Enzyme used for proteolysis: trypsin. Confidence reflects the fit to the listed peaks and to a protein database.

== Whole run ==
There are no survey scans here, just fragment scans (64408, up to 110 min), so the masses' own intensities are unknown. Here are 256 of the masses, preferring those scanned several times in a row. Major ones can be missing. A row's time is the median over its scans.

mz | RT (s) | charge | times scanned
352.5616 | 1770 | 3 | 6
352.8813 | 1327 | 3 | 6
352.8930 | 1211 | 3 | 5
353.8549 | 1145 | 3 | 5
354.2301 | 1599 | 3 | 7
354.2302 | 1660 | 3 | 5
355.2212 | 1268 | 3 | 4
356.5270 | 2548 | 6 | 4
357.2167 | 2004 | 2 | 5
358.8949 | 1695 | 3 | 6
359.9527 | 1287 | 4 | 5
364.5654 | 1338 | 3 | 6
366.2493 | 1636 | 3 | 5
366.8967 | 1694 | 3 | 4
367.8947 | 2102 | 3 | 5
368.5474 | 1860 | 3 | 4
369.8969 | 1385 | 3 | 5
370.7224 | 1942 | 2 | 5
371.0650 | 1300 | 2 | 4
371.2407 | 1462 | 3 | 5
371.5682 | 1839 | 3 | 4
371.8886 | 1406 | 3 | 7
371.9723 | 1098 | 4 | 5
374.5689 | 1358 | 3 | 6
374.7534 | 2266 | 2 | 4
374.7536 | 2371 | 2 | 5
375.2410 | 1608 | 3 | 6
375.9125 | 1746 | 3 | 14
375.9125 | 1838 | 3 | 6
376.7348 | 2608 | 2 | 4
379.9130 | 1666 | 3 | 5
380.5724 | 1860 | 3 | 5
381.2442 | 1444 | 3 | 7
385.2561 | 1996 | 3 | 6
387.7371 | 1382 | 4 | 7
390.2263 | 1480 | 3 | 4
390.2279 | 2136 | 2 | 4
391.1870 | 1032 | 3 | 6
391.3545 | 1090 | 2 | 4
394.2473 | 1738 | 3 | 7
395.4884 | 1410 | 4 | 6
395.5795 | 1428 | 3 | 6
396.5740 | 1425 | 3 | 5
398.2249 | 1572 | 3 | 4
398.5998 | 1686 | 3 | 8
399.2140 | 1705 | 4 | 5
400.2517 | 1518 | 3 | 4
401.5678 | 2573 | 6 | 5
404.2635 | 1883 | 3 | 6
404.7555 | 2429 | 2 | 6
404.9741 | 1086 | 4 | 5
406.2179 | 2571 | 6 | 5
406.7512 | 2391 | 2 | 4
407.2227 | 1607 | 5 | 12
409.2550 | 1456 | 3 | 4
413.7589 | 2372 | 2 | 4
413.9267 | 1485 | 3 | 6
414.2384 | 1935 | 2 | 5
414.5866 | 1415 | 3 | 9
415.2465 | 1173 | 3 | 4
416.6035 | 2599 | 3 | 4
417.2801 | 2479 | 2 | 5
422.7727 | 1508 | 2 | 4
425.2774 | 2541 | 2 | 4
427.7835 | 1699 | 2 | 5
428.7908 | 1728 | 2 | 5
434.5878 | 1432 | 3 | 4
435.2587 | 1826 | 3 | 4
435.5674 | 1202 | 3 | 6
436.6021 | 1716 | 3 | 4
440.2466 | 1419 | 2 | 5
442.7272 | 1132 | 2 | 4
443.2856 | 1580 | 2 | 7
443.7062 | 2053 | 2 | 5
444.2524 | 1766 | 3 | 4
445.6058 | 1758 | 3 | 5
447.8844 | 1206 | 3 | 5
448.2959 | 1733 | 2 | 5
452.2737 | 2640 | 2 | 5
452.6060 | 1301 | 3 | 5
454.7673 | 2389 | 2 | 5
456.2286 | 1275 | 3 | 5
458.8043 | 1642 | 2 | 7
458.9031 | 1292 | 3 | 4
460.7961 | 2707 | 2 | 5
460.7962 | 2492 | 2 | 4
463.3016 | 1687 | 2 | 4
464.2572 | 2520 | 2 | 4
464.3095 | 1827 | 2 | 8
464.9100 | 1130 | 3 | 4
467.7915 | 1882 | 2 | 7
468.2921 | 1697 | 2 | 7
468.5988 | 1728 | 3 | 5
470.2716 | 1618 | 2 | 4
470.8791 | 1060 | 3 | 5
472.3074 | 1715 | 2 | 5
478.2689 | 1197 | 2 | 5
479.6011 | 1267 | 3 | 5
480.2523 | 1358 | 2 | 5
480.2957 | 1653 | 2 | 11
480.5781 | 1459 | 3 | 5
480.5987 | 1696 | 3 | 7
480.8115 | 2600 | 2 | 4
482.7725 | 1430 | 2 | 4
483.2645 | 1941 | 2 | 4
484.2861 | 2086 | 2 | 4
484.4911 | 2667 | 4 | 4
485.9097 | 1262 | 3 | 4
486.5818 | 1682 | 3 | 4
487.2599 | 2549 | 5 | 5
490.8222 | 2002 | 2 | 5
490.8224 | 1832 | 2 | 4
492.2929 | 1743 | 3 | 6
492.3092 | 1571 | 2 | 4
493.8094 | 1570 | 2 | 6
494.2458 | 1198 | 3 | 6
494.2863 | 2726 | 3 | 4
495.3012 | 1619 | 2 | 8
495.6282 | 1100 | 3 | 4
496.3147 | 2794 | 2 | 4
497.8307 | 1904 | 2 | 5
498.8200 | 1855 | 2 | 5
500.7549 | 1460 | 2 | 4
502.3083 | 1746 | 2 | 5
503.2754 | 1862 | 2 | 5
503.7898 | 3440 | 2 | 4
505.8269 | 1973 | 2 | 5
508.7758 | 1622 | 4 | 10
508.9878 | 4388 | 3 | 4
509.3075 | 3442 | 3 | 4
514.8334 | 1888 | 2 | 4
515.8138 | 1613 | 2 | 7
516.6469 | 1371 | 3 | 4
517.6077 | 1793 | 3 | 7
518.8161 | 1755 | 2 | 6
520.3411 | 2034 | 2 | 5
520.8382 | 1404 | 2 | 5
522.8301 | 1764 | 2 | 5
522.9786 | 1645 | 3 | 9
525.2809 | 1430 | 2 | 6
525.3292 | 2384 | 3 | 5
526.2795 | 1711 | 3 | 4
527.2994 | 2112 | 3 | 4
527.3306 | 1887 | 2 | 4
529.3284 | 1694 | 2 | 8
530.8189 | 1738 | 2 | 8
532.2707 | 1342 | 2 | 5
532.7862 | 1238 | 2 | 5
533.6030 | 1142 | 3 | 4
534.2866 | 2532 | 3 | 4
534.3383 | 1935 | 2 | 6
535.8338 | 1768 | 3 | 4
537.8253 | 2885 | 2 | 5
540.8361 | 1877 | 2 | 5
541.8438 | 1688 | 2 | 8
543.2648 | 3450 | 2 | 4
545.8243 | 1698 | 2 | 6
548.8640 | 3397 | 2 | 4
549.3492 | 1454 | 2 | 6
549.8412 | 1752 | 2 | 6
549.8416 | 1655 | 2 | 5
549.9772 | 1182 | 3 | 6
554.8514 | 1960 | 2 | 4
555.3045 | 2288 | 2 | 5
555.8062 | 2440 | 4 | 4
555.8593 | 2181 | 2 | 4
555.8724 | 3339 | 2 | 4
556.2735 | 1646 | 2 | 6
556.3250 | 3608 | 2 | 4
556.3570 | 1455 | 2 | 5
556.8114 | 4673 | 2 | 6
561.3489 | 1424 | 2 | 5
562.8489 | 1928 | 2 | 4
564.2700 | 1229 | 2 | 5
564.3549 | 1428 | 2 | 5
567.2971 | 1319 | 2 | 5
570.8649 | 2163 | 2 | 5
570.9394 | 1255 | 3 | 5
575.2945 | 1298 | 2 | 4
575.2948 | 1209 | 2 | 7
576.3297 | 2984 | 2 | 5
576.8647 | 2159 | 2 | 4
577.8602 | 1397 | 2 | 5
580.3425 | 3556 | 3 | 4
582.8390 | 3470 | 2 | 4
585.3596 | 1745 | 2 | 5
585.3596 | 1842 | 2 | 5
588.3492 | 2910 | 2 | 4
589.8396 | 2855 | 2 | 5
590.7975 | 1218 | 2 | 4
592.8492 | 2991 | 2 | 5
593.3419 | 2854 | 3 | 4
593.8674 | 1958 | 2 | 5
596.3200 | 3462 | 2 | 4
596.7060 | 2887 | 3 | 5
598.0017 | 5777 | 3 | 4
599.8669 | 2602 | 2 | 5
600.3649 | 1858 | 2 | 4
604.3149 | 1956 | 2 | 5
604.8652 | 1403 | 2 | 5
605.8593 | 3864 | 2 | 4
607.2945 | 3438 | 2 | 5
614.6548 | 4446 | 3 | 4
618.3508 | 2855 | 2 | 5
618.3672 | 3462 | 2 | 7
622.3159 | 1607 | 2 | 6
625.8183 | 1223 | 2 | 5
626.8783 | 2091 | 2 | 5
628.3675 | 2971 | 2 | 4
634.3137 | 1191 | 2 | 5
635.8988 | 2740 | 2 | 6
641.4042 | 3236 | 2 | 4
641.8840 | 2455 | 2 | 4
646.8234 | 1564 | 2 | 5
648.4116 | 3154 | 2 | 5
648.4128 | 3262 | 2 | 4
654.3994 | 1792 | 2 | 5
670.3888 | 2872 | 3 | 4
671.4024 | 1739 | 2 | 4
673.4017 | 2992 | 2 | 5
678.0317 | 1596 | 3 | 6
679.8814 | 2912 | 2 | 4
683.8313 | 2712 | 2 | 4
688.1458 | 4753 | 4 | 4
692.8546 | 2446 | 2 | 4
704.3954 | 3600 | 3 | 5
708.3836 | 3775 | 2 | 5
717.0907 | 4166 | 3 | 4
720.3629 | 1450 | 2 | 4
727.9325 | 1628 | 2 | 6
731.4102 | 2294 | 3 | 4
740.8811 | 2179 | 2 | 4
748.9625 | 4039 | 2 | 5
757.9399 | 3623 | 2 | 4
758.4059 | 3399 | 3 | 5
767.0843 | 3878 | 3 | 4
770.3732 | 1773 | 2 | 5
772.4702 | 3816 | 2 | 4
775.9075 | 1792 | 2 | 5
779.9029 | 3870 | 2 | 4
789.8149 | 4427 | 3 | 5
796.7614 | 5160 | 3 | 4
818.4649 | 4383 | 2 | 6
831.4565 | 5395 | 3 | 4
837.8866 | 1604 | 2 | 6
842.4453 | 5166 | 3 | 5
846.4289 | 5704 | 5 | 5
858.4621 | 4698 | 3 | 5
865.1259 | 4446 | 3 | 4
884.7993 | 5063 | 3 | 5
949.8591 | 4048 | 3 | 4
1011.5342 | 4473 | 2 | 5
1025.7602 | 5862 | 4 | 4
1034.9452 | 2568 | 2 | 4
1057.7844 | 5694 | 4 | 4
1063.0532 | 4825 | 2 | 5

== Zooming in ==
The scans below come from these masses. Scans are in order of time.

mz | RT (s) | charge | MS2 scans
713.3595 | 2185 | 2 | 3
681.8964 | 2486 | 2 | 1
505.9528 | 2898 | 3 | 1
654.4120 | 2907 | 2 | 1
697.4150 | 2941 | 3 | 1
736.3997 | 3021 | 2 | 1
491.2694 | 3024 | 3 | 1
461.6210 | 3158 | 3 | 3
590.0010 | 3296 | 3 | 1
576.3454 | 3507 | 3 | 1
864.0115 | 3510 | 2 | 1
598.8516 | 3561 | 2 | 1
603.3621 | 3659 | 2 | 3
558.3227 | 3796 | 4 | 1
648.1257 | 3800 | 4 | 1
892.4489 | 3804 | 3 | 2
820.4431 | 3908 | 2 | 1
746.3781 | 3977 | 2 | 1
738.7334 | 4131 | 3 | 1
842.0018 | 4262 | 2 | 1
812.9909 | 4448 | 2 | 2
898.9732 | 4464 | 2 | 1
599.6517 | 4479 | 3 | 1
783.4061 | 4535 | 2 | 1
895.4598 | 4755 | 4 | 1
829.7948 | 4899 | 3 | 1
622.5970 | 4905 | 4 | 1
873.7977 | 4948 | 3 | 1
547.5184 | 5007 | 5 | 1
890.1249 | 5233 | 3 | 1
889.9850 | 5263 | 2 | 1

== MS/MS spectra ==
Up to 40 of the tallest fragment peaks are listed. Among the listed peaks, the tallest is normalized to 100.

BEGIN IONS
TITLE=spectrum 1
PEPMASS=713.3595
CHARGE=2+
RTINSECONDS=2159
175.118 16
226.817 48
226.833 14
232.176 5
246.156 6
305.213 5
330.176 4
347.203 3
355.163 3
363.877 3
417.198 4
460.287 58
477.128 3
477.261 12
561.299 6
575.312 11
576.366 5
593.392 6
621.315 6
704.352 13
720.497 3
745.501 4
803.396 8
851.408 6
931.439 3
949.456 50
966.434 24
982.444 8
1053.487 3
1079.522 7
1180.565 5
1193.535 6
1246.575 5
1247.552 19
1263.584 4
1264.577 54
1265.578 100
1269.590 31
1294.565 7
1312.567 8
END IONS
Rank 1: (tmtpro)-GN(deam)GSTEDLTAR (high, 99%)
Peak labels:
* 175.118 = y1
* 246.156 = y2
* 305.213 = tag ion
* 330.176 = y3-NH3
* 347.203 = y3
* 460.287 = y4
* 477.261 = b2
* 575.312 = y5
* 621.315 = b4
* 704.352 = y6
* 851.408 = b6
* 931.439 = y9-H2O
* 949.456 = y9
* 966.434 = b7
* 1079.522 = b8
* 1180.565 = b9

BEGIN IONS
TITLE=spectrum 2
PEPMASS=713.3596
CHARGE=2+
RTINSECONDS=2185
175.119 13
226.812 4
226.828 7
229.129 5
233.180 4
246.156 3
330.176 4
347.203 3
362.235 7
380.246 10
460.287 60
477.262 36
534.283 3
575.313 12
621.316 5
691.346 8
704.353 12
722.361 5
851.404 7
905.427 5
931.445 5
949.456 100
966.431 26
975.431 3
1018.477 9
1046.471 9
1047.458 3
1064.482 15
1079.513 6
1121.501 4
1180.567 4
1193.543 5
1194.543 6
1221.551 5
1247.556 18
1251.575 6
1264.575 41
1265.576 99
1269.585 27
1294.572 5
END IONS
The same precursor as scan 1 and at about the same time. Shared peaks include that scan's b9, y1, y2, y3, y4, y5, y6 and y9.
Rank 1: (tmtpro)-GN(deam)GSTEDLTAR (high, 99%)
Peak labels:
* 175.119 = y1
* 229.129 = y2-NH3
* 246.156 = y2
* 330.176 = y3-NH3
* 347.203 = y3
* 362.235 = b1
* 460.287 = y4
* 477.262 = b2
* 534.283 = b3
* 575.313 = y5
* 621.316 = b4
* 704.353 = y6
* 722.361 = b5
* 851.404 = b6
* 931.445 = y9-H2O
* 949.456 = y9
* 966.431 = b7
* 1046.471 = y10-H2O
* 1047.458 = y10-NH3
* 1064.482 = y10
* 1079.513 = b8
* 1180.567 = b9

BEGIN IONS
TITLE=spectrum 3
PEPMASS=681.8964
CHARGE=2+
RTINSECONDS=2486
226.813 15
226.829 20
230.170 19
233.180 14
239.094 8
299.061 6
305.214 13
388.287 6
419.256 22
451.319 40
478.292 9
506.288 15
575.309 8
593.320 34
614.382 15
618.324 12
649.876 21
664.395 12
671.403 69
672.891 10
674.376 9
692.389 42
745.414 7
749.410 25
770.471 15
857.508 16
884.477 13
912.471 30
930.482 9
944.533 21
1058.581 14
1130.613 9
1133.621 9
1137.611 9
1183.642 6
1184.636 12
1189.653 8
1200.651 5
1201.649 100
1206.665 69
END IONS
Rank 1: (tmtpro)-NSSVGYK(tmtpro) (high, 99%)
Peak labels:
* 305.214 = tag ion
* 419.256 = b1
* 451.319 = y1
* 478.292 = a2
* 506.288 = b2
* 575.309 = b3-H2O
* 593.320 = b3
* 614.382 = y2
* 664.395 = a4
* 671.403 = y3
* 672.891 = precursor-H2O 2+
* 674.376 = b4-H2O
* 692.389 = b4
* 749.410 = b5
* 770.471 = y4
* 857.508 = y5
* 884.477 = a6
* 912.471 = b6
* 944.533 = y6

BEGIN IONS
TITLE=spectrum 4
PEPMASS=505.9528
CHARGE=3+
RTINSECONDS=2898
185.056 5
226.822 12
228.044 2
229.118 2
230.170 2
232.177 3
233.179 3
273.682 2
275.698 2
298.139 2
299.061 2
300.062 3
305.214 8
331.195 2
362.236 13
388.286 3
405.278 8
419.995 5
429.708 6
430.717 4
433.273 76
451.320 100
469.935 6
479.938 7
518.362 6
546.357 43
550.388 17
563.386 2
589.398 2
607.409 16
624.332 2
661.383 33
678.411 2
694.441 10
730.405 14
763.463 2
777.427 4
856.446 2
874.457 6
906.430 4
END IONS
Rank 1: (tmtpro)-GALDC(cam)SGVK(tmtpro) selected as M+1 (fairly high, 90%)
Peak labels:
* 229.118 = int(LD)
* 275.698 = y2 2+
* 305.214 = tag ion
* 362.236 = b1
* 405.278 = a2
* 433.273 = b2
* 451.320 = y1
* 518.362 = a3
* 546.357 = b3
* 550.388 = y2
* 589.398 = y3-H2O
* 607.409 = y3
* 661.383 = b4
* 694.441 = y4

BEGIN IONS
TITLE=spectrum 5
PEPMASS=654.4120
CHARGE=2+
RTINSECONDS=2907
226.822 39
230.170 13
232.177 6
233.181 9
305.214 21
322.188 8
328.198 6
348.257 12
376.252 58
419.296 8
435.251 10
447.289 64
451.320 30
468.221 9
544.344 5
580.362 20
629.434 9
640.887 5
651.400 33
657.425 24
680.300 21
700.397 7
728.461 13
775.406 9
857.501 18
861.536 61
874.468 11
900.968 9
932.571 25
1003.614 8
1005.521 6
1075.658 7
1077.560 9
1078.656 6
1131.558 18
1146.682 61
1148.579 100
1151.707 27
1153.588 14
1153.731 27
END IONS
Rank 1: (tmtpro)-AAPIAEK(tmtpro) (high, 99%)
Peak labels:
* 305.214 = tag ion
* 348.257 = a1
* 376.252 = b1
* 419.296 = a2
* 447.289 = b2
* 451.320 = y1
* 544.344 = b3
* 580.362 = y2
* 629.434 = a4
* 651.400 = y3
* 657.425 = b4
* 728.461 = b5
* 857.501 = b6
* 861.536 = y5
* 932.571 = y6

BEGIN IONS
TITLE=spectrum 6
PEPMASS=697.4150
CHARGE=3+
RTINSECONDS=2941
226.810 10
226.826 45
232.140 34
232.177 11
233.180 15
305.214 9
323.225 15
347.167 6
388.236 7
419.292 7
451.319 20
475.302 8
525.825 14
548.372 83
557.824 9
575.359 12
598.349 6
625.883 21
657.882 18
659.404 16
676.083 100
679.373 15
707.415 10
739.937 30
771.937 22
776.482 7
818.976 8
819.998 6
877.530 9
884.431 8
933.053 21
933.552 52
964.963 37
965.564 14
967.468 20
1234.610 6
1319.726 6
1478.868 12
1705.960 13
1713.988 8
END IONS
Rank 1: (tmtpro)-M(ox)K(tmtpro)ETVTVEPK(tmtpro) (high, 99%)
Peak labels:
* 305.214 = tag ion
* 451.319 = y1
* 548.372 = y2
* 557.824 = b4 2+
* 598.349 = b5-H2O 2+
* 657.882 = b6 2+
* 659.404 = y3-H2O
* 676.083 = precursor-CH4SO 3+
* 707.415 = b7 2+
* 771.937 = b8 2+
* 776.482 = y4
* 819.998 = y9 2+
* 877.530 = y5
* 1478.868 = b8-CH4SO

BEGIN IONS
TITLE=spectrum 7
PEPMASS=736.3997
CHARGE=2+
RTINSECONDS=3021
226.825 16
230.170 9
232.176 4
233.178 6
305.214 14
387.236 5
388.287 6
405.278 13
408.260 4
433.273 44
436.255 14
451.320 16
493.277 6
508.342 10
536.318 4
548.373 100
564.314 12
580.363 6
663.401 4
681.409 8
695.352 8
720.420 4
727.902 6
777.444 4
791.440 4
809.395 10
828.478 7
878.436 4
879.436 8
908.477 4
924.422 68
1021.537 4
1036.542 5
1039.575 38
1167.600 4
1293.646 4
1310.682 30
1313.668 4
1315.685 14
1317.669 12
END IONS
Rank 1: (tmtpro)-MGAMNDPK(tmtpro) (high, 99%)
Peak labels:
* 305.214 = tag ion
* 408.260 = a1
* 436.255 = b1
* 451.320 = y1
* 493.277 = b2
* 536.318 = a3
* 548.373 = y2
* 564.314 = b3
* 663.401 = y3
* 695.352 = b4
* 777.444 = y4
* 809.395 = b5
* 908.477 = y5
* 924.422 = b6
* 1036.542 = y7
Probably mixed in: (tmtpro)-QPNFTEK(tmtpro) (2+), giving y2 580.363, y3 681.409, b4 791.440, y4 828.478, y6 1039.575

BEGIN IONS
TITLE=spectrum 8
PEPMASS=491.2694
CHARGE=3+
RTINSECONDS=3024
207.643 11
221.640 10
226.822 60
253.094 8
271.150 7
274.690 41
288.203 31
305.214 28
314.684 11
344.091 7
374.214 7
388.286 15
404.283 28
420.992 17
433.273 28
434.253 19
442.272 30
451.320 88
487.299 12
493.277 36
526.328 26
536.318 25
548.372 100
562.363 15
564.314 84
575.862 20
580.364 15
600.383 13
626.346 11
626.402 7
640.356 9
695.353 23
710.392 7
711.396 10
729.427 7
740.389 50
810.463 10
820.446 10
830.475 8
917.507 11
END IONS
The same neutral mass as scan 7, at another charge and at about the same time. Recurring here: scan 7's b2, b3, b4, y1 and y2.
Rank 1: (tmtpro)-MGAMNDPK(tmtpro) (fairly high, 95%)
Peak labels:
* 274.690 = y2 2+
* 305.214 = tag ion
* 451.320 = y1
* 493.277 = b2
* 536.318 = a3
* 548.372 = y2
* 564.314 = b3
* 695.353 = b4
Probably mixed in: (tmtpro)-HLSTEIIQAR (3+), giving y3 374.214, y4 487.299, y5 600.383, y6 729.427, y7 830.475, y8 917.507

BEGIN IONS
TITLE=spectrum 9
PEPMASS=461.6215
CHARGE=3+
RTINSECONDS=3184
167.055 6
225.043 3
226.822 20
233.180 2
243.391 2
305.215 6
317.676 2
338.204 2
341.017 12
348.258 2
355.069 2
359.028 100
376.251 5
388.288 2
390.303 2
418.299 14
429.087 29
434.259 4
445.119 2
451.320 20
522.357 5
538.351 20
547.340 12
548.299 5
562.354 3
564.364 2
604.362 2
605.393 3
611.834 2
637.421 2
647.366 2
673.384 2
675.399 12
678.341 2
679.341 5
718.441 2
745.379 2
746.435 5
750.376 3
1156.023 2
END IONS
Rank 1: (tmtpro)-LQ(deam)QAVSK(tmtpro) (high, 98%)
Peak labels:
* 305.215 = tag ion
* 390.303 = a1
* 418.299 = b1
* 451.320 = y1
* 538.351 = y2
* 547.340 = b2
* 637.421 = y3
* 675.399 = b3
* 718.441 = a4
* 746.435 = b4

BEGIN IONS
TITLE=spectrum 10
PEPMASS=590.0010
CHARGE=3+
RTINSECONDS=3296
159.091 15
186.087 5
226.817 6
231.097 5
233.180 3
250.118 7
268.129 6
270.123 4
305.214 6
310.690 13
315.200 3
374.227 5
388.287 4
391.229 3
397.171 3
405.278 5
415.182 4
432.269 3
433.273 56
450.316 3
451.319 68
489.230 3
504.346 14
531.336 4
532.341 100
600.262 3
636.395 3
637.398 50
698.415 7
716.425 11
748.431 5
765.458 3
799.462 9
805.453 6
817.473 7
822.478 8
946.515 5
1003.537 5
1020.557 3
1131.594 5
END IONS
Rank 1: (tmtpro)-QVPSTEGQWK(tmtpro) (high, 99%)
Peak labels:
* 159.091 = immonium W
* 186.087 = int(GQ)
* 231.097 = int(TE)
* 305.214 = tag ion
* 310.690 = y2-NH3 2+
* 405.278 = a1
* 415.182 = int(PSTE)
* 433.273 = b1
* 451.319 = y1
* 504.346 = a2
* 532.341 = b2
* 600.262 = int(PSTEGQ)
* 637.398 = y2
* 698.415 = b4-H2O
* 716.425 = b4
* 748.431 = y3-NH3
* 765.458 = y3
* 799.462 = b5-H2O
* 805.453 = y4-NH3
* 817.473 = b5
* 822.478 = y4
* 946.515 = b6
* 1003.537 = b7
* 1131.594 = b8

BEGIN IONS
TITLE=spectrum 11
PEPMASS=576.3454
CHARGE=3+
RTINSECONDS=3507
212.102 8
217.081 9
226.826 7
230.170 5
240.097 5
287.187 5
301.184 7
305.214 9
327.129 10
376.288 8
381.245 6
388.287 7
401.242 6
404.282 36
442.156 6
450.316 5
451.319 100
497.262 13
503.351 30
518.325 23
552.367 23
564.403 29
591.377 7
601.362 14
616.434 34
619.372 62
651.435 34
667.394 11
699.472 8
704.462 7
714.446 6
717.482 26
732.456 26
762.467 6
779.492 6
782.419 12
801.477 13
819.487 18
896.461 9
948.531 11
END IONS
Rank 1: (tmtpro)-VNTLSEQSIK(tmtpro) (high, 99%)
Peak labels:
* 217.081 = int(SE)
* 305.214 = tag ion
* 376.288 = a1
* 381.245 = y4-H2O 2+
* 404.282 = b1
* 451.319 = y1
* 518.325 = b2
* 564.403 = y2
* 591.377 = a3
* 601.362 = b3-H2O
* 619.372 = b3
* 651.435 = y3
* 704.462 = a4
* 714.446 = b4-H2O
* 732.456 = b4
* 762.467 = y4-NH3
* 779.492 = y4
* 801.477 = b5-H2O
* 819.487 = b5
* 948.531 = b6

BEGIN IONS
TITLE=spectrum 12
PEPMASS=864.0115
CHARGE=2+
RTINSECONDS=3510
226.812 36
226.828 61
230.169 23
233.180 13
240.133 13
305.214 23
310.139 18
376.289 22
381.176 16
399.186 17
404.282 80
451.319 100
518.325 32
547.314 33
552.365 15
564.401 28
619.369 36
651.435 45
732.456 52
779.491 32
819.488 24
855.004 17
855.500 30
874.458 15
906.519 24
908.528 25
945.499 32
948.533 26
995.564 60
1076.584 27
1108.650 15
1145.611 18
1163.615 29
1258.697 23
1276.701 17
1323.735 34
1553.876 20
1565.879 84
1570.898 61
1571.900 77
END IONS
The same neutral mass as scan 11, in a different charge state and at about the same time. Shared peaks include that scan's b3, b4, b5, b6, y1, y2, y3 and y4.
Rank 1: (tmtpro)-VNTLSEQSIK(tmtpro) (high, 99%)
Peak labels:
* 305.214 = tag ion
* 376.289 = a1
* 404.282 = b1
* 451.319 = y1
* 518.325 = b2
* 564.401 = y2
* 619.369 = b3
* 651.435 = y3
* 732.456 = b4
* 779.491 = y4
* 819.488 = b5
* 855.004 = precursor-H2O 2+
* 855.500 = precursor-NH3 2+
* 908.528 = y5
* 948.533 = b6
* 995.564 = y6
* 1076.584 = b7
* 1108.650 = y7
* 1145.611 = b8-H2O
* 1163.615 = b8
* 1258.697 = b9-H2O
* 1276.701 = b9
* 1323.735 = y9

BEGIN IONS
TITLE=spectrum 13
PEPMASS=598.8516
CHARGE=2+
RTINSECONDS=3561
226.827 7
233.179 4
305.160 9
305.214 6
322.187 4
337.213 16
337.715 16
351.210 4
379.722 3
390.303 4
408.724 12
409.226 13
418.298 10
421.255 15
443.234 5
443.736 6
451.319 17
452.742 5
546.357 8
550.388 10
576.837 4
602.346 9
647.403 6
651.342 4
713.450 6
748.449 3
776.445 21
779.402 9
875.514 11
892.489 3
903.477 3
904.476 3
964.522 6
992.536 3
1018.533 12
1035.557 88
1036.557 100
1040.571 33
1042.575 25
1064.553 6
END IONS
Rank 1: (tmtpro)-IQTEVFR (high, 99%)
Peak labels:
* 305.160 = y2-NH3
* 305.214 = tag ion
* 322.187 = y2
* 390.303 = a1
* 418.298 = b1
* 421.255 = y3
* 546.357 = b2
* 647.403 = b3
* 651.342 = y5
* 748.449 = a4
* 776.445 = b4
* 779.402 = y6
* 875.514 = b5

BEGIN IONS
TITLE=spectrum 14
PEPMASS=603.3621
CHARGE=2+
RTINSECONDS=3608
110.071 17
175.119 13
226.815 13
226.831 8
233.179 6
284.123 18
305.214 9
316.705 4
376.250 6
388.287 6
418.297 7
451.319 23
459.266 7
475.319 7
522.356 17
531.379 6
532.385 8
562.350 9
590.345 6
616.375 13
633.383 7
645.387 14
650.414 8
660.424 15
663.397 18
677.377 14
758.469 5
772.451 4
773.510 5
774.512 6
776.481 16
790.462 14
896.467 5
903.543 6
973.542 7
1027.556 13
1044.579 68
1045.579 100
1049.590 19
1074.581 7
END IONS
Rank 1: (tmtpro)-GVQ(deam)SILQR (medium, 80%) / something unlisted (very low, 20%)
Peak labels:
* 175.119 = y1
* 305.214 = tag ion
* 562.350 = a3
* 590.345 = b3
* 616.375 = y5
* 677.377 = b4
* 772.451 = b5-H2O
* 790.462 = b5
* 903.543 = b6

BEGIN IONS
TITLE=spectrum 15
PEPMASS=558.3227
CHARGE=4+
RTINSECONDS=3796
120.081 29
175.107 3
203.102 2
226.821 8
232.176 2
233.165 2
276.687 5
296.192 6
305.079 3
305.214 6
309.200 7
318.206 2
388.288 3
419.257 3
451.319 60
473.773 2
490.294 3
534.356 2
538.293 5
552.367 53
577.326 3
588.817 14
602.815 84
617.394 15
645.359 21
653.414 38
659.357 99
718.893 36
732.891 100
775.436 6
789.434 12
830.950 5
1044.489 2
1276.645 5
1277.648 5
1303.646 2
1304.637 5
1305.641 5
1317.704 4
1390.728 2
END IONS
Rank 1: (tmtpro)-NASVNREELFITTK(tmtpro) (high, 99%)
Peak labels:
* 120.081 = immonium F
* 175.107 = int(TT-CO)
* 203.102 = int(TT)
* 276.687 = y2 2+
* 305.214 = tag ion
* 318.206 = y3-H2O 2+
* 419.257 = b1
* 451.319 = y1
* 473.773 = b6 2+
* 490.294 = b2
* 534.356 = y2-H2O
* 538.293 = b7 2+
* 552.367 = y2
* 577.326 = b3
* 602.815 = b8 2+
* 653.414 = y3
* 659.357 = b9 2+
* 732.891 = b10 2+
* 789.434 = b11 2+
* 830.950 = b12-H2O 2+
* 1317.704 = b9

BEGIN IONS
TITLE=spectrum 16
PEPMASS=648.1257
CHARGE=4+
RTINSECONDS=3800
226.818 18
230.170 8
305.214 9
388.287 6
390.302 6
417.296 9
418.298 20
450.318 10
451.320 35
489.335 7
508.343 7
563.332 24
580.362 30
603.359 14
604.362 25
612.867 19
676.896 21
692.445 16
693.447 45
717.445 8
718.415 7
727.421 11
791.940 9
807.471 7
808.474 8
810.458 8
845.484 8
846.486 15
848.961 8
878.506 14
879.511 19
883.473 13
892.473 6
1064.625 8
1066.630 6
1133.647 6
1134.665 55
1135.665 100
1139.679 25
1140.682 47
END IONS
Rank 1: (tmtpro)-K(tmtpro)QMEVQTENSILEK(tmtpro) (high, 99%)
Peak labels:
* 305.214 = tag ion
* 451.320 = y1
* 563.332 = b4 2+
* 580.362 = y2
* 612.867 = b5 2+
* 676.896 = b6 2+
* 693.447 = y3
* 718.415 = b7-H2O 2+
* 727.421 = b7 2+
* 791.940 = b8 2+
* 848.961 = b9 2+
* 883.473 = b10-H2O 2+
* 892.473 = b10 2+

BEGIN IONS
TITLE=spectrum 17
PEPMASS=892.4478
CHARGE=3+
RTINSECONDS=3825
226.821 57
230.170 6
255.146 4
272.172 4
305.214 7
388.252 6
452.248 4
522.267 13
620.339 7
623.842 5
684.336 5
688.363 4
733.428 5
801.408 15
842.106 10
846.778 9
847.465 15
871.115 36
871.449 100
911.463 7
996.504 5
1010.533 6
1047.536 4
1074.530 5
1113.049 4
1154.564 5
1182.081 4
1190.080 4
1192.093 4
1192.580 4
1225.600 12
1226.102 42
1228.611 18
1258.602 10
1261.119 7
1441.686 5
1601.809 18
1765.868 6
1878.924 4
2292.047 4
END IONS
Rank 1: (tmtpro)-M(ox)MTLNYPEEK(tmtpro)YEYSPR (high, 98%)
Peak labels:
* 255.146 = y2-NH3
* 272.172 = y2
* 305.214 = tag ion
* 452.248 = b1
* 522.267 = y4
* 620.339 = b3-CH4SO
* 623.842 = y7 2+
* 684.336 = b3
* 688.363 = y8 2+
* 733.428 = b4-CH4SO
* 801.408 = y10 2+
* 847.465 = b5-CH4SO
* 871.115 = precursor-CH4SO 3+
* 871.449 = precursor-CH4SO 3+ 13C
* 911.463 = b5
* 996.504 = y13 2+
* 1010.533 = b6-CH4SO
* 1074.530 = b6
* 1154.564 = b7-NH3
* 1601.809 = y10
* 1878.924 = y12

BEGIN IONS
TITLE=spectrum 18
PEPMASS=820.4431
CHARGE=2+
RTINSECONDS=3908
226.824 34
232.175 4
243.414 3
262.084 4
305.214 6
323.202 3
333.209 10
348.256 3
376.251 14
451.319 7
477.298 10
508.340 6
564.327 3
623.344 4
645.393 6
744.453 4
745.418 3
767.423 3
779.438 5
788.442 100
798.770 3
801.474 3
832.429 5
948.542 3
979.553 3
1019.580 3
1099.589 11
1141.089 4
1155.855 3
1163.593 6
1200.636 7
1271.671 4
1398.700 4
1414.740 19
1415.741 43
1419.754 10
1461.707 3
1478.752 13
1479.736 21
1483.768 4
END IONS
Rank 1: (tmtpro)-ATPAVGFAM(ox)GLER (fairly high, 90%)
Peak labels:
* 305.214 = tag ion
* 348.256 = a1
* 376.251 = b1
* 477.298 = b2
* 645.393 = b4
* 744.453 = b5
* 788.442 = precursor-CH4SO 2+
* 801.474 = b6
* 832.429 = y8-CH4SO
* 948.542 = b7
* 1019.580 = b8
* 1099.589 = y11-CH4SO
* 1163.593 = y11
* 1200.636 = y12-CH4SO

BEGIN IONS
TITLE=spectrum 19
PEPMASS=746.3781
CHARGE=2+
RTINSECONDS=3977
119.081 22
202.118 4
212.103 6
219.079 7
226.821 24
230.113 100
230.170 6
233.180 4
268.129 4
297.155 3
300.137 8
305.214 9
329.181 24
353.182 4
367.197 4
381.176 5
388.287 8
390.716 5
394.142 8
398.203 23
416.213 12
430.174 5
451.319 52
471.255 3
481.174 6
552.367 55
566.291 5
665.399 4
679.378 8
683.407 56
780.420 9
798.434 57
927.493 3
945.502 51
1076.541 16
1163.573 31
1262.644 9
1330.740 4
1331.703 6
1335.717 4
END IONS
Rank 1: TQVSMFDMTK(tmtpro) (high, 99%)
Peak labels:
* 202.118 = a2
* 212.103 = b2-H2O
* 219.079 = int(SM)
* 230.113 = b2
* 305.214 = tag ion
* 329.181 = b3
* 394.142 = int(MFD)
* 398.203 = b4-H2O
* 416.213 = b4
* 451.319 = y1
* 481.174 = int(SMFD)
* 552.367 = y2
* 665.399 = y3-H2O
* 683.407 = y3
* 780.420 = y4-H2O
* 798.434 = y4
* 927.493 = y5-H2O
* 945.502 = y5
* 1076.541 = y6
* 1163.573 = y7
* 1262.644 = y8

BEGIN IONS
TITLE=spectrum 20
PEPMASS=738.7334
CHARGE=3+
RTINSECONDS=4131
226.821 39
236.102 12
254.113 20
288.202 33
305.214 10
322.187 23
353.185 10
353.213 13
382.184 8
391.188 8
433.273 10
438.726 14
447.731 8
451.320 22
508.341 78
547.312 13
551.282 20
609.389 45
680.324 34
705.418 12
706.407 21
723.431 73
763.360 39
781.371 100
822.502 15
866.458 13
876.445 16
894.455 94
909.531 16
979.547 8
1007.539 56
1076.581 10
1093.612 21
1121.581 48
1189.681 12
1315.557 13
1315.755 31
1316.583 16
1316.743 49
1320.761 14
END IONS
Rank 1: (tmtpro)-MDETILNPSSVNTGK(tmtpro) (high, 99%)
Peak labels:
* 305.214 = tag ion
* 353.213 = y4-H2O 2+
* 451.320 = y1
* 508.341 = y2
* 547.312 = y8 2+
* 551.282 = b2
* 609.389 = y3
* 680.324 = b3
* 705.418 = y4-H2O
* 706.407 = y4-NH3
* 723.431 = y4
* 763.360 = b4-H2O
* 781.371 = b4
* 822.502 = y5
* 866.458 = a5
* 876.445 = b5-H2O
* 894.455 = b5
* 909.531 = y6
* 979.547 = a6
* 1007.539 = b6
* 1076.581 = y8-NH3
* 1093.612 = y8
* 1121.581 = b7

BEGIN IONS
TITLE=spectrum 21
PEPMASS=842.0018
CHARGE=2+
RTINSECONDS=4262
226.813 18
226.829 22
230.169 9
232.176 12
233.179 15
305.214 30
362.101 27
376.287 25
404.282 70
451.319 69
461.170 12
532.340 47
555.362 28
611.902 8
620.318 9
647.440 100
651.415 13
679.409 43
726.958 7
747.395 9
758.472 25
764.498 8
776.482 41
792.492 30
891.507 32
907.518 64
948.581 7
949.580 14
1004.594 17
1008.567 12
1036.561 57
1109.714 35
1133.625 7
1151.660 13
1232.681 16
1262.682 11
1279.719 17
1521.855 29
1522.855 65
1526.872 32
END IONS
Rank 1: (tmtpro)-VQFIDEPVK(tmtpro) (high, 99%)
Peak labels:
* 305.214 = tag ion
* 376.287 = a1
* 404.282 = b1
* 451.319 = y1
* 532.340 = b2
* 647.440 = y3
* 651.415 = a3
* 679.409 = b3
* 758.472 = y4-H2O
* 764.498 = a4
* 776.482 = y4
* 792.492 = b4
* 891.507 = y5
* 907.518 = b5
* 1004.594 = y6
* 1008.567 = a6
* 1036.561 = b6
* 1151.660 = y7
* 1232.681 = b8
* 1262.682 = y8-NH3
* 1279.719 = y8

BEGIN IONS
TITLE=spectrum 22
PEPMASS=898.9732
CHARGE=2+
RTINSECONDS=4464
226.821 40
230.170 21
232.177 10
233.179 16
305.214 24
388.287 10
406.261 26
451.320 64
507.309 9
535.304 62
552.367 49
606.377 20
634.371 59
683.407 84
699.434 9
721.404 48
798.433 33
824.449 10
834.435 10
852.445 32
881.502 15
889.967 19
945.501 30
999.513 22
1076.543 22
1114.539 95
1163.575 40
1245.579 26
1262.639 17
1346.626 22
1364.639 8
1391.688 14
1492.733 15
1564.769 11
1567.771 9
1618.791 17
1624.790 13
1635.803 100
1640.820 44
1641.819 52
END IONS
Compared with scan 19, the neutral mass is about 305.19 Da heavier. Recurring here: scan 19's y1, y2, y3, y4, y5, y6, y7 and y8. Moved by the same mass: scan 19's b2 to 535.304, b3 to 634.371, b4 to 721.404.
Rank 1: (tmtpro)-TQ(deam)VSMFDMTK(tmtpro) (high, 99%)
Peak labels:
* 305.214 = tag ion
* 406.261 = b1
* 451.320 = y1
* 507.309 = a2
* 535.304 = b2
* 552.367 = y2
* 606.377 = a3
* 634.371 = b3
* 683.407 = y3
* 721.404 = b4
* 798.433 = y4
* 824.449 = a5
* 834.435 = b5-H2O
* 852.445 = b5
* 889.967 = precursor-H2O 2+
* 945.501 = y5
* 999.513 = b6
* 1076.543 = y6
* 1114.539 = b7
* 1163.575 = y7
* 1245.579 = b8
* 1262.639 = y8
* 1346.626 = b9
* 1391.688 = y9

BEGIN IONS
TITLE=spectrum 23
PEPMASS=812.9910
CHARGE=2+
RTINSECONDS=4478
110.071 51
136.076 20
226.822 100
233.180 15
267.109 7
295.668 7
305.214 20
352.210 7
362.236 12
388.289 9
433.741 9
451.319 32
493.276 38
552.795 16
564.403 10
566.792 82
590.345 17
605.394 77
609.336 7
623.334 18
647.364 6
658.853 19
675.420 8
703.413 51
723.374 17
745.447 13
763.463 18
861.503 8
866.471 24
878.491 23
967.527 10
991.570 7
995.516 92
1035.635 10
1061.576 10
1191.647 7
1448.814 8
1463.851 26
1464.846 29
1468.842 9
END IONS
Rank 1: (tmtpro)-GIDGLTAQ(deam)LK(tmtpro) (fairly high, 85%) / something unlisted (very low, 15%)
Peak labels:
* 305.214 = tag ion
* 362.236 = b1
* 451.319 = y1
* 564.403 = y2
* 590.345 = b3
* 647.364 = b4
* 861.503 = b6
* 1035.635 = y7
* 1061.576 = b8

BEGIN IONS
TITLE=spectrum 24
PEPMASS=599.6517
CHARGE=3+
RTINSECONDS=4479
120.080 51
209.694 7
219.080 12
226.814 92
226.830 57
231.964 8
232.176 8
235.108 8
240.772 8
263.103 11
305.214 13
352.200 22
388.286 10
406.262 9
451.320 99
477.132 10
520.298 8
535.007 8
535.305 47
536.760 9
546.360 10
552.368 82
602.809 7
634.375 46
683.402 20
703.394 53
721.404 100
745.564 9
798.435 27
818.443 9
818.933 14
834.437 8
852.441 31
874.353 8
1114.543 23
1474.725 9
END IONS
Same neutral mass as scan 22, in a different charge state and at about the same time. The peaks in common include that scan's b3, b4, b5, b7, y1, y2, y3 and y4.
Rank 1: (tmtpro)-TQ(deam)VSMFDMTK(tmtpro) (high, 99%)
Peak labels:
* 120.080 = immonium F
* 219.080 = int(SM)
* 235.108 = int(FD-CO)
* 263.103 = int(FD)
* 305.214 = tag ion
* 406.262 = b1
* 451.320 = y1
* 535.305 = b2
* 552.368 = y2
* 634.375 = b3
* 683.402 = y3
* 703.394 = b4-H2O
* 721.404 = b4
* 798.435 = y4
* 834.437 = b5-H2O
* 852.441 = b5
* 1114.543 = b7

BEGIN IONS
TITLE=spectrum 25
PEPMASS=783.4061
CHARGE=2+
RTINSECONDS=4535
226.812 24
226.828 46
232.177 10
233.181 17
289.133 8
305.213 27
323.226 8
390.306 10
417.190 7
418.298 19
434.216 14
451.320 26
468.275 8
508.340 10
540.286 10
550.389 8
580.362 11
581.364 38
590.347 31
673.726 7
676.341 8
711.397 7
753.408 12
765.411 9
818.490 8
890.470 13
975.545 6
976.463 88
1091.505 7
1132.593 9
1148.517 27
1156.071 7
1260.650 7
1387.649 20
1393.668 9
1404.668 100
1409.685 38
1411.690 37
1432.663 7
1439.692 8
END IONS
Rank 1: (tmtpro)-IGDWNLEQMR (high, 99%)
Peak labels:
* 289.133 = y2-NH3
* 305.213 = tag ion
* 390.306 = a1
* 417.190 = y3-NH3
* 418.298 = b1
* 434.216 = y3
* 590.347 = b3
* 676.341 = y5
* 890.470 = b5
* 976.463 = y7
* 1091.505 = y8
* 1132.593 = b7
* 1148.517 = y9
* 1260.650 = b8

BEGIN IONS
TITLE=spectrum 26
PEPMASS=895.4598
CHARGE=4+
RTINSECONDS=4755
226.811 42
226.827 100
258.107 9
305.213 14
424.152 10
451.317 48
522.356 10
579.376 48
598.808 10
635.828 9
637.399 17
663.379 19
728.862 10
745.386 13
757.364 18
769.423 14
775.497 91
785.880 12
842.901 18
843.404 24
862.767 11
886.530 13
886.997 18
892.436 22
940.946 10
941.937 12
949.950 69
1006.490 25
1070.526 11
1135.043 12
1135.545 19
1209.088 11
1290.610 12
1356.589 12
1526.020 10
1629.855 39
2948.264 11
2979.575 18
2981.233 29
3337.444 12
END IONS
Rank 1: (tmtpro)-MNIINGGEHADNNVDIQEFM(ox)IQPVGAK(tmtpro) (high, 99%)
Peak labels:
* 258.107 = int(QE)
* 305.213 = tag ion
* 424.152 = int(EFM(ox))
* 451.317 = y1
* 522.356 = y2
* 579.376 = y3
* 635.828 = b9 2+
* 663.379 = b3
* 728.862 = b11 2+
* 775.497 = y5
* 785.880 = b12 2+
* 842.901 = b13 2+
* 843.404 = b13 2+ 13C
* 886.530 = y6-NH3
* 892.436 = b14 2+
* 940.946 = b15-H2O 2+
* 949.950 = b15 2+
* 1006.490 = b16 2+
* 1070.526 = b17 2+
* 1135.043 = b18 2+
* 1135.545 = b18 2+ 13C

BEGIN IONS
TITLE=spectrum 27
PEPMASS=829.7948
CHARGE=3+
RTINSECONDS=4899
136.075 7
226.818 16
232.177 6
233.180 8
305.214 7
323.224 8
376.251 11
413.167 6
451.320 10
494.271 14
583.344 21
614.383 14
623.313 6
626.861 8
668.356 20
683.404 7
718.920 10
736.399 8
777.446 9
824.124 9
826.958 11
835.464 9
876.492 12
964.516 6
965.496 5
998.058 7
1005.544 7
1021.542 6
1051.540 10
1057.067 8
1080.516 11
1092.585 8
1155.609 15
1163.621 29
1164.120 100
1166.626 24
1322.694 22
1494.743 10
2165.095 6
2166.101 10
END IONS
Rank 1: (tmtpro)-AANK(tmtpro)GDSLASEVIEYVGR (high, 99%)
Peak labels:
* 136.075 = immonium Y
* 305.214 = tag ion
* 376.251 = b1
* 494.271 = y4
* 583.344 = b6 2+
* 623.313 = y5
* 626.861 = b7 2+
* 683.404 = b8 2+
* 718.920 = b9 2+
* 736.399 = y6
* 824.124 = precursor-NH3 3+
* 826.958 = b11 2+
* 835.464 = y7
* 876.492 = b12 2+
* 964.516 = y8
* 1051.540 = y9
* 1322.694 = y12
* 1494.743 = y14

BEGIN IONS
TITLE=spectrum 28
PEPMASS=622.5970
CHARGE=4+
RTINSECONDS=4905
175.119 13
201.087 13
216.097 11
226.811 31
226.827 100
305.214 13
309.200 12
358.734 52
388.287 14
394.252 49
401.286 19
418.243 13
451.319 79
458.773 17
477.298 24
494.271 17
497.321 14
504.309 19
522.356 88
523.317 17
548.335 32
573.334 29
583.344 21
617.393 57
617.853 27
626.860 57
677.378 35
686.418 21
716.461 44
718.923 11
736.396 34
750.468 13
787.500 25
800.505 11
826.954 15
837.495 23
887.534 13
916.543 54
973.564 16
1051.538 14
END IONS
The same neutral mass as scan 27, at another charge and at about the same time. The peaks in common include that scan's b6 2+, b7 2+, b9 2+, b11 2+, y4, y6 and y9.
Rank 1: (tmtpro)-AANK(tmtpro)GDSLASEVIEYVGR (fairly high, 90%)
Peak labels:
* 175.119 = y1
* 305.214 = tag ion
* 494.271 = y4
* 497.321 = b4 2+
* 583.344 = b6 2+
* 617.853 = b7-H2O 2+
* 626.860 = b7 2+
* 718.923 = b9 2+
* 736.396 = y6
* 826.954 = b11 2+
* 1051.538 = y9

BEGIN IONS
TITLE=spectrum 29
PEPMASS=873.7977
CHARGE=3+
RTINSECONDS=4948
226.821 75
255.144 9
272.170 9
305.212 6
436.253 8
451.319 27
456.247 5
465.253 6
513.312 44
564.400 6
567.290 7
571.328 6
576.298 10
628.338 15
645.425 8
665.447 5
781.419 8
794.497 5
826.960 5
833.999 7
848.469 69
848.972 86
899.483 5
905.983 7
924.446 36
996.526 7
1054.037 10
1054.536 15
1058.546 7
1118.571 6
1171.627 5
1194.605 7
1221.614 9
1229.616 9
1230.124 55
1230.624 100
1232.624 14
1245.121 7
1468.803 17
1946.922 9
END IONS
Rank 1: (tmtpro)-MMLEDARPSLLITTDDQLPR (high, 99%)
Peak labels:
* 255.144 = y2-NH3
* 272.170 = y2
* 305.212 = tag ion
* 436.253 = b1
* 513.312 = y4
* 567.290 = b2
* 576.298 = b7 2+
* 628.338 = y5
* 781.419 = b11 2+
* 848.469 = y15 2+
* 848.972 = y15 2+ 13C
* 905.983 = y16 2+
* 924.446 = b5
* 996.526 = b15 2+
* 1054.037 = b16 2+
* 1054.536 = b16 2+ 13C
* 1058.546 = y9
* 1171.627 = y10
* 1230.624 = b8-H2O
* 1468.803 = y13

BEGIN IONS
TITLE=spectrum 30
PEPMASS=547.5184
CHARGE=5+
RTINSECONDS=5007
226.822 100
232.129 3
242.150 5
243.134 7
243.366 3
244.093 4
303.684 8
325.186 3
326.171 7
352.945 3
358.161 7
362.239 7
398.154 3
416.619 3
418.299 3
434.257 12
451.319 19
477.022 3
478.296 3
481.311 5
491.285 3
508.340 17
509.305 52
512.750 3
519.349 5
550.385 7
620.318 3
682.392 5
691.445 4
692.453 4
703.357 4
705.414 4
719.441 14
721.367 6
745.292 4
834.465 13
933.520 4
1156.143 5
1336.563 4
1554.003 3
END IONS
Rank 1: (tmtpro)-EGETLVVAAATGPVGATVGQIGK(tmtpro) (fairly high, 90%)
Peak labels:
* 242.150 = int(VAA)
* 325.186 = int(PVGA)
* 434.257 = b1
* 451.319 = y1
* 508.340 = y2
* 620.318 = b3
* 703.357 = b4-H2O
* 721.367 = b4
* 933.520 = b6

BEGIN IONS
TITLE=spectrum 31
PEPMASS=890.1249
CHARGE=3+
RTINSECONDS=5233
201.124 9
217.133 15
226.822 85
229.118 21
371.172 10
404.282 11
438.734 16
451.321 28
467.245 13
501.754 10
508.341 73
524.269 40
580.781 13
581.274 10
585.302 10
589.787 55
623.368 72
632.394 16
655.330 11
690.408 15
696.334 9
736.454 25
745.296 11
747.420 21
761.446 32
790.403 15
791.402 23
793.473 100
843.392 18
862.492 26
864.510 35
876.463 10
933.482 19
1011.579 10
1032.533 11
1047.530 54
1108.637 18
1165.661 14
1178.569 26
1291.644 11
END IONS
Rank 1: VEEPTVGMVFSVNNGPFAGLDGK(tmtpro) (high, 99%)
Peak labels:
* 201.124 = a2
* 229.118 = b2
* 451.321 = y1
* 508.341 = y2
* 585.302 = int(PTVGMV)
* 623.368 = y3
* 655.330 = b6
* 736.454 = y4
* 793.473 = y5
* 843.392 = b8
* 864.510 = y6
* 1011.579 = y7
* 1108.637 = y8
* 1165.661 = y9

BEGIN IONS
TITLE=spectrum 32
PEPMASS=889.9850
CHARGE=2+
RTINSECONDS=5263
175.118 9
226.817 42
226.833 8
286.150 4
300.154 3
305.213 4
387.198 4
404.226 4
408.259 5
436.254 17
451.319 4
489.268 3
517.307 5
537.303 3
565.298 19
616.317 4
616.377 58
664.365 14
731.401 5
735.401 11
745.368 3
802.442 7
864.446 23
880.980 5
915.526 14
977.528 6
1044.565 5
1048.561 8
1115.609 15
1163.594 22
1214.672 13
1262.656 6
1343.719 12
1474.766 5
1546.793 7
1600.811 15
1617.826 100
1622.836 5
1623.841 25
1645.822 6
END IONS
Rank 1: (tmtpro)-MEVAELADVLTQR (high, 99%)
Peak labels:
* 175.118 = y1
* 286.150 = y2-NH3
* 300.154 = int(EVA)
* 305.213 = tag ion
* 387.198 = y3-NH3
* 404.226 = y3
* 408.259 = a1
* 436.254 = b1
* 517.307 = y4
* 537.303 = a2
* 565.298 = b2
* 616.377 = y5
* 664.365 = b3
* 731.401 = y6
* 735.401 = b4
* 802.442 = y7
* 864.446 = b5
* 880.980 = precursor-H2O 2+
* 915.526 = y8
* 977.528 = b6
* 1044.565 = y9
* 1048.561 = b7
* 1115.609 = y10
* 1163.594 = b8
* 1214.672 = y11
* 1262.656 = b9
* 1343.719 = y12

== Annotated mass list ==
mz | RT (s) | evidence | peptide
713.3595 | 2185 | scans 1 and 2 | (tmtpro)-GN(deam)GSTEDLTAR
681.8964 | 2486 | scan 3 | (tmtpro)-NSSVGYK(tmtpro)
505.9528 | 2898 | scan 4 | (tmtpro)-GALDC(cam)SGVK(tmtpro) selected as M+1
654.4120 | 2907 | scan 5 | (tmtpro)-AAPIAEK(tmtpro)
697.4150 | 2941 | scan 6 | (tmtpro)-M(ox)K(tmtpro)ETVTVEPK(tmtpro)
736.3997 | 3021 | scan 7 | (tmtpro)-MGAMNDPK(tmtpro)
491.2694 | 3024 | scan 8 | (tmtpro)-MGAMNDPK(tmtpro)
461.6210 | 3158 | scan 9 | (tmtpro)-LQ(deam)QAVSK(tmtpro)
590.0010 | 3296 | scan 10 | (tmtpro)-QVPSTEGQWK(tmtpro)
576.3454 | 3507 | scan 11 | (tmtpro)-VNTLSEQSIK(tmtpro)
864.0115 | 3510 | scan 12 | (tmtpro)-VNTLSEQSIK(tmtpro)
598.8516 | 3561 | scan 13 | (tmtpro)-IQTEVFR
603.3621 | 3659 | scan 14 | (tmtpro)-GVQ(deam)SILQR (uncertain)
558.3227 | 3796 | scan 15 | (tmtpro)-NASVNREELFITTK(tmtpro)
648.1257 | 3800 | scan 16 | (tmtpro)-K(tmtpro)QMEVQTENSILEK(tmtpro)
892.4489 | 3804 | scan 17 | (tmtpro)-M(ox)MTLNYPEEK(tmtpro)YEYSPR
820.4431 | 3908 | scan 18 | (tmtpro)-ATPAVGFAM(ox)GLER
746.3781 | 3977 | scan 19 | TQVSMFDMTK(tmtpro)
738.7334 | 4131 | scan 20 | (tmtpro)-MDETILNPSSVNTGK(tmtpro)
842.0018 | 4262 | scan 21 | (tmtpro)-VQFIDEPVK(tmtpro)
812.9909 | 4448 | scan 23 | (tmtpro)-GIDGLTAQ(deam)LK(tmtpro)
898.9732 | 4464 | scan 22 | (tmtpro)-TQ(deam)VSMFDMTK(tmtpro)
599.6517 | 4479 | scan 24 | (tmtpro)-TQ(deam)VSMFDMTK(tmtpro)
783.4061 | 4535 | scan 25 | (tmtpro)-IGDWNLEQMR
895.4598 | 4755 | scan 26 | (tmtpro)-MNIINGGEHADNNVDIQEFM(ox)IQPVGAK(tmtpro)
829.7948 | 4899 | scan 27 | (tmtpro)-AANK(tmtpro)GDSLASEVIEYVGR
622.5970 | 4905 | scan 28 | (tmtpro)-AANK(tmtpro)GDSLASEVIEYVGR
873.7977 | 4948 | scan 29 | (tmtpro)-MMLEDARPSLLITTDDQLPR
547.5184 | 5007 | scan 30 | (tmtpro)-EGETLVVAAATGPVGATVGQIGK(tmtpro)
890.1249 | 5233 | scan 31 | VEEPTVGMVFSVNNGPFAGLDGK(tmtpro)
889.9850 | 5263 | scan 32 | (tmtpro)-MEVAELADVLTQR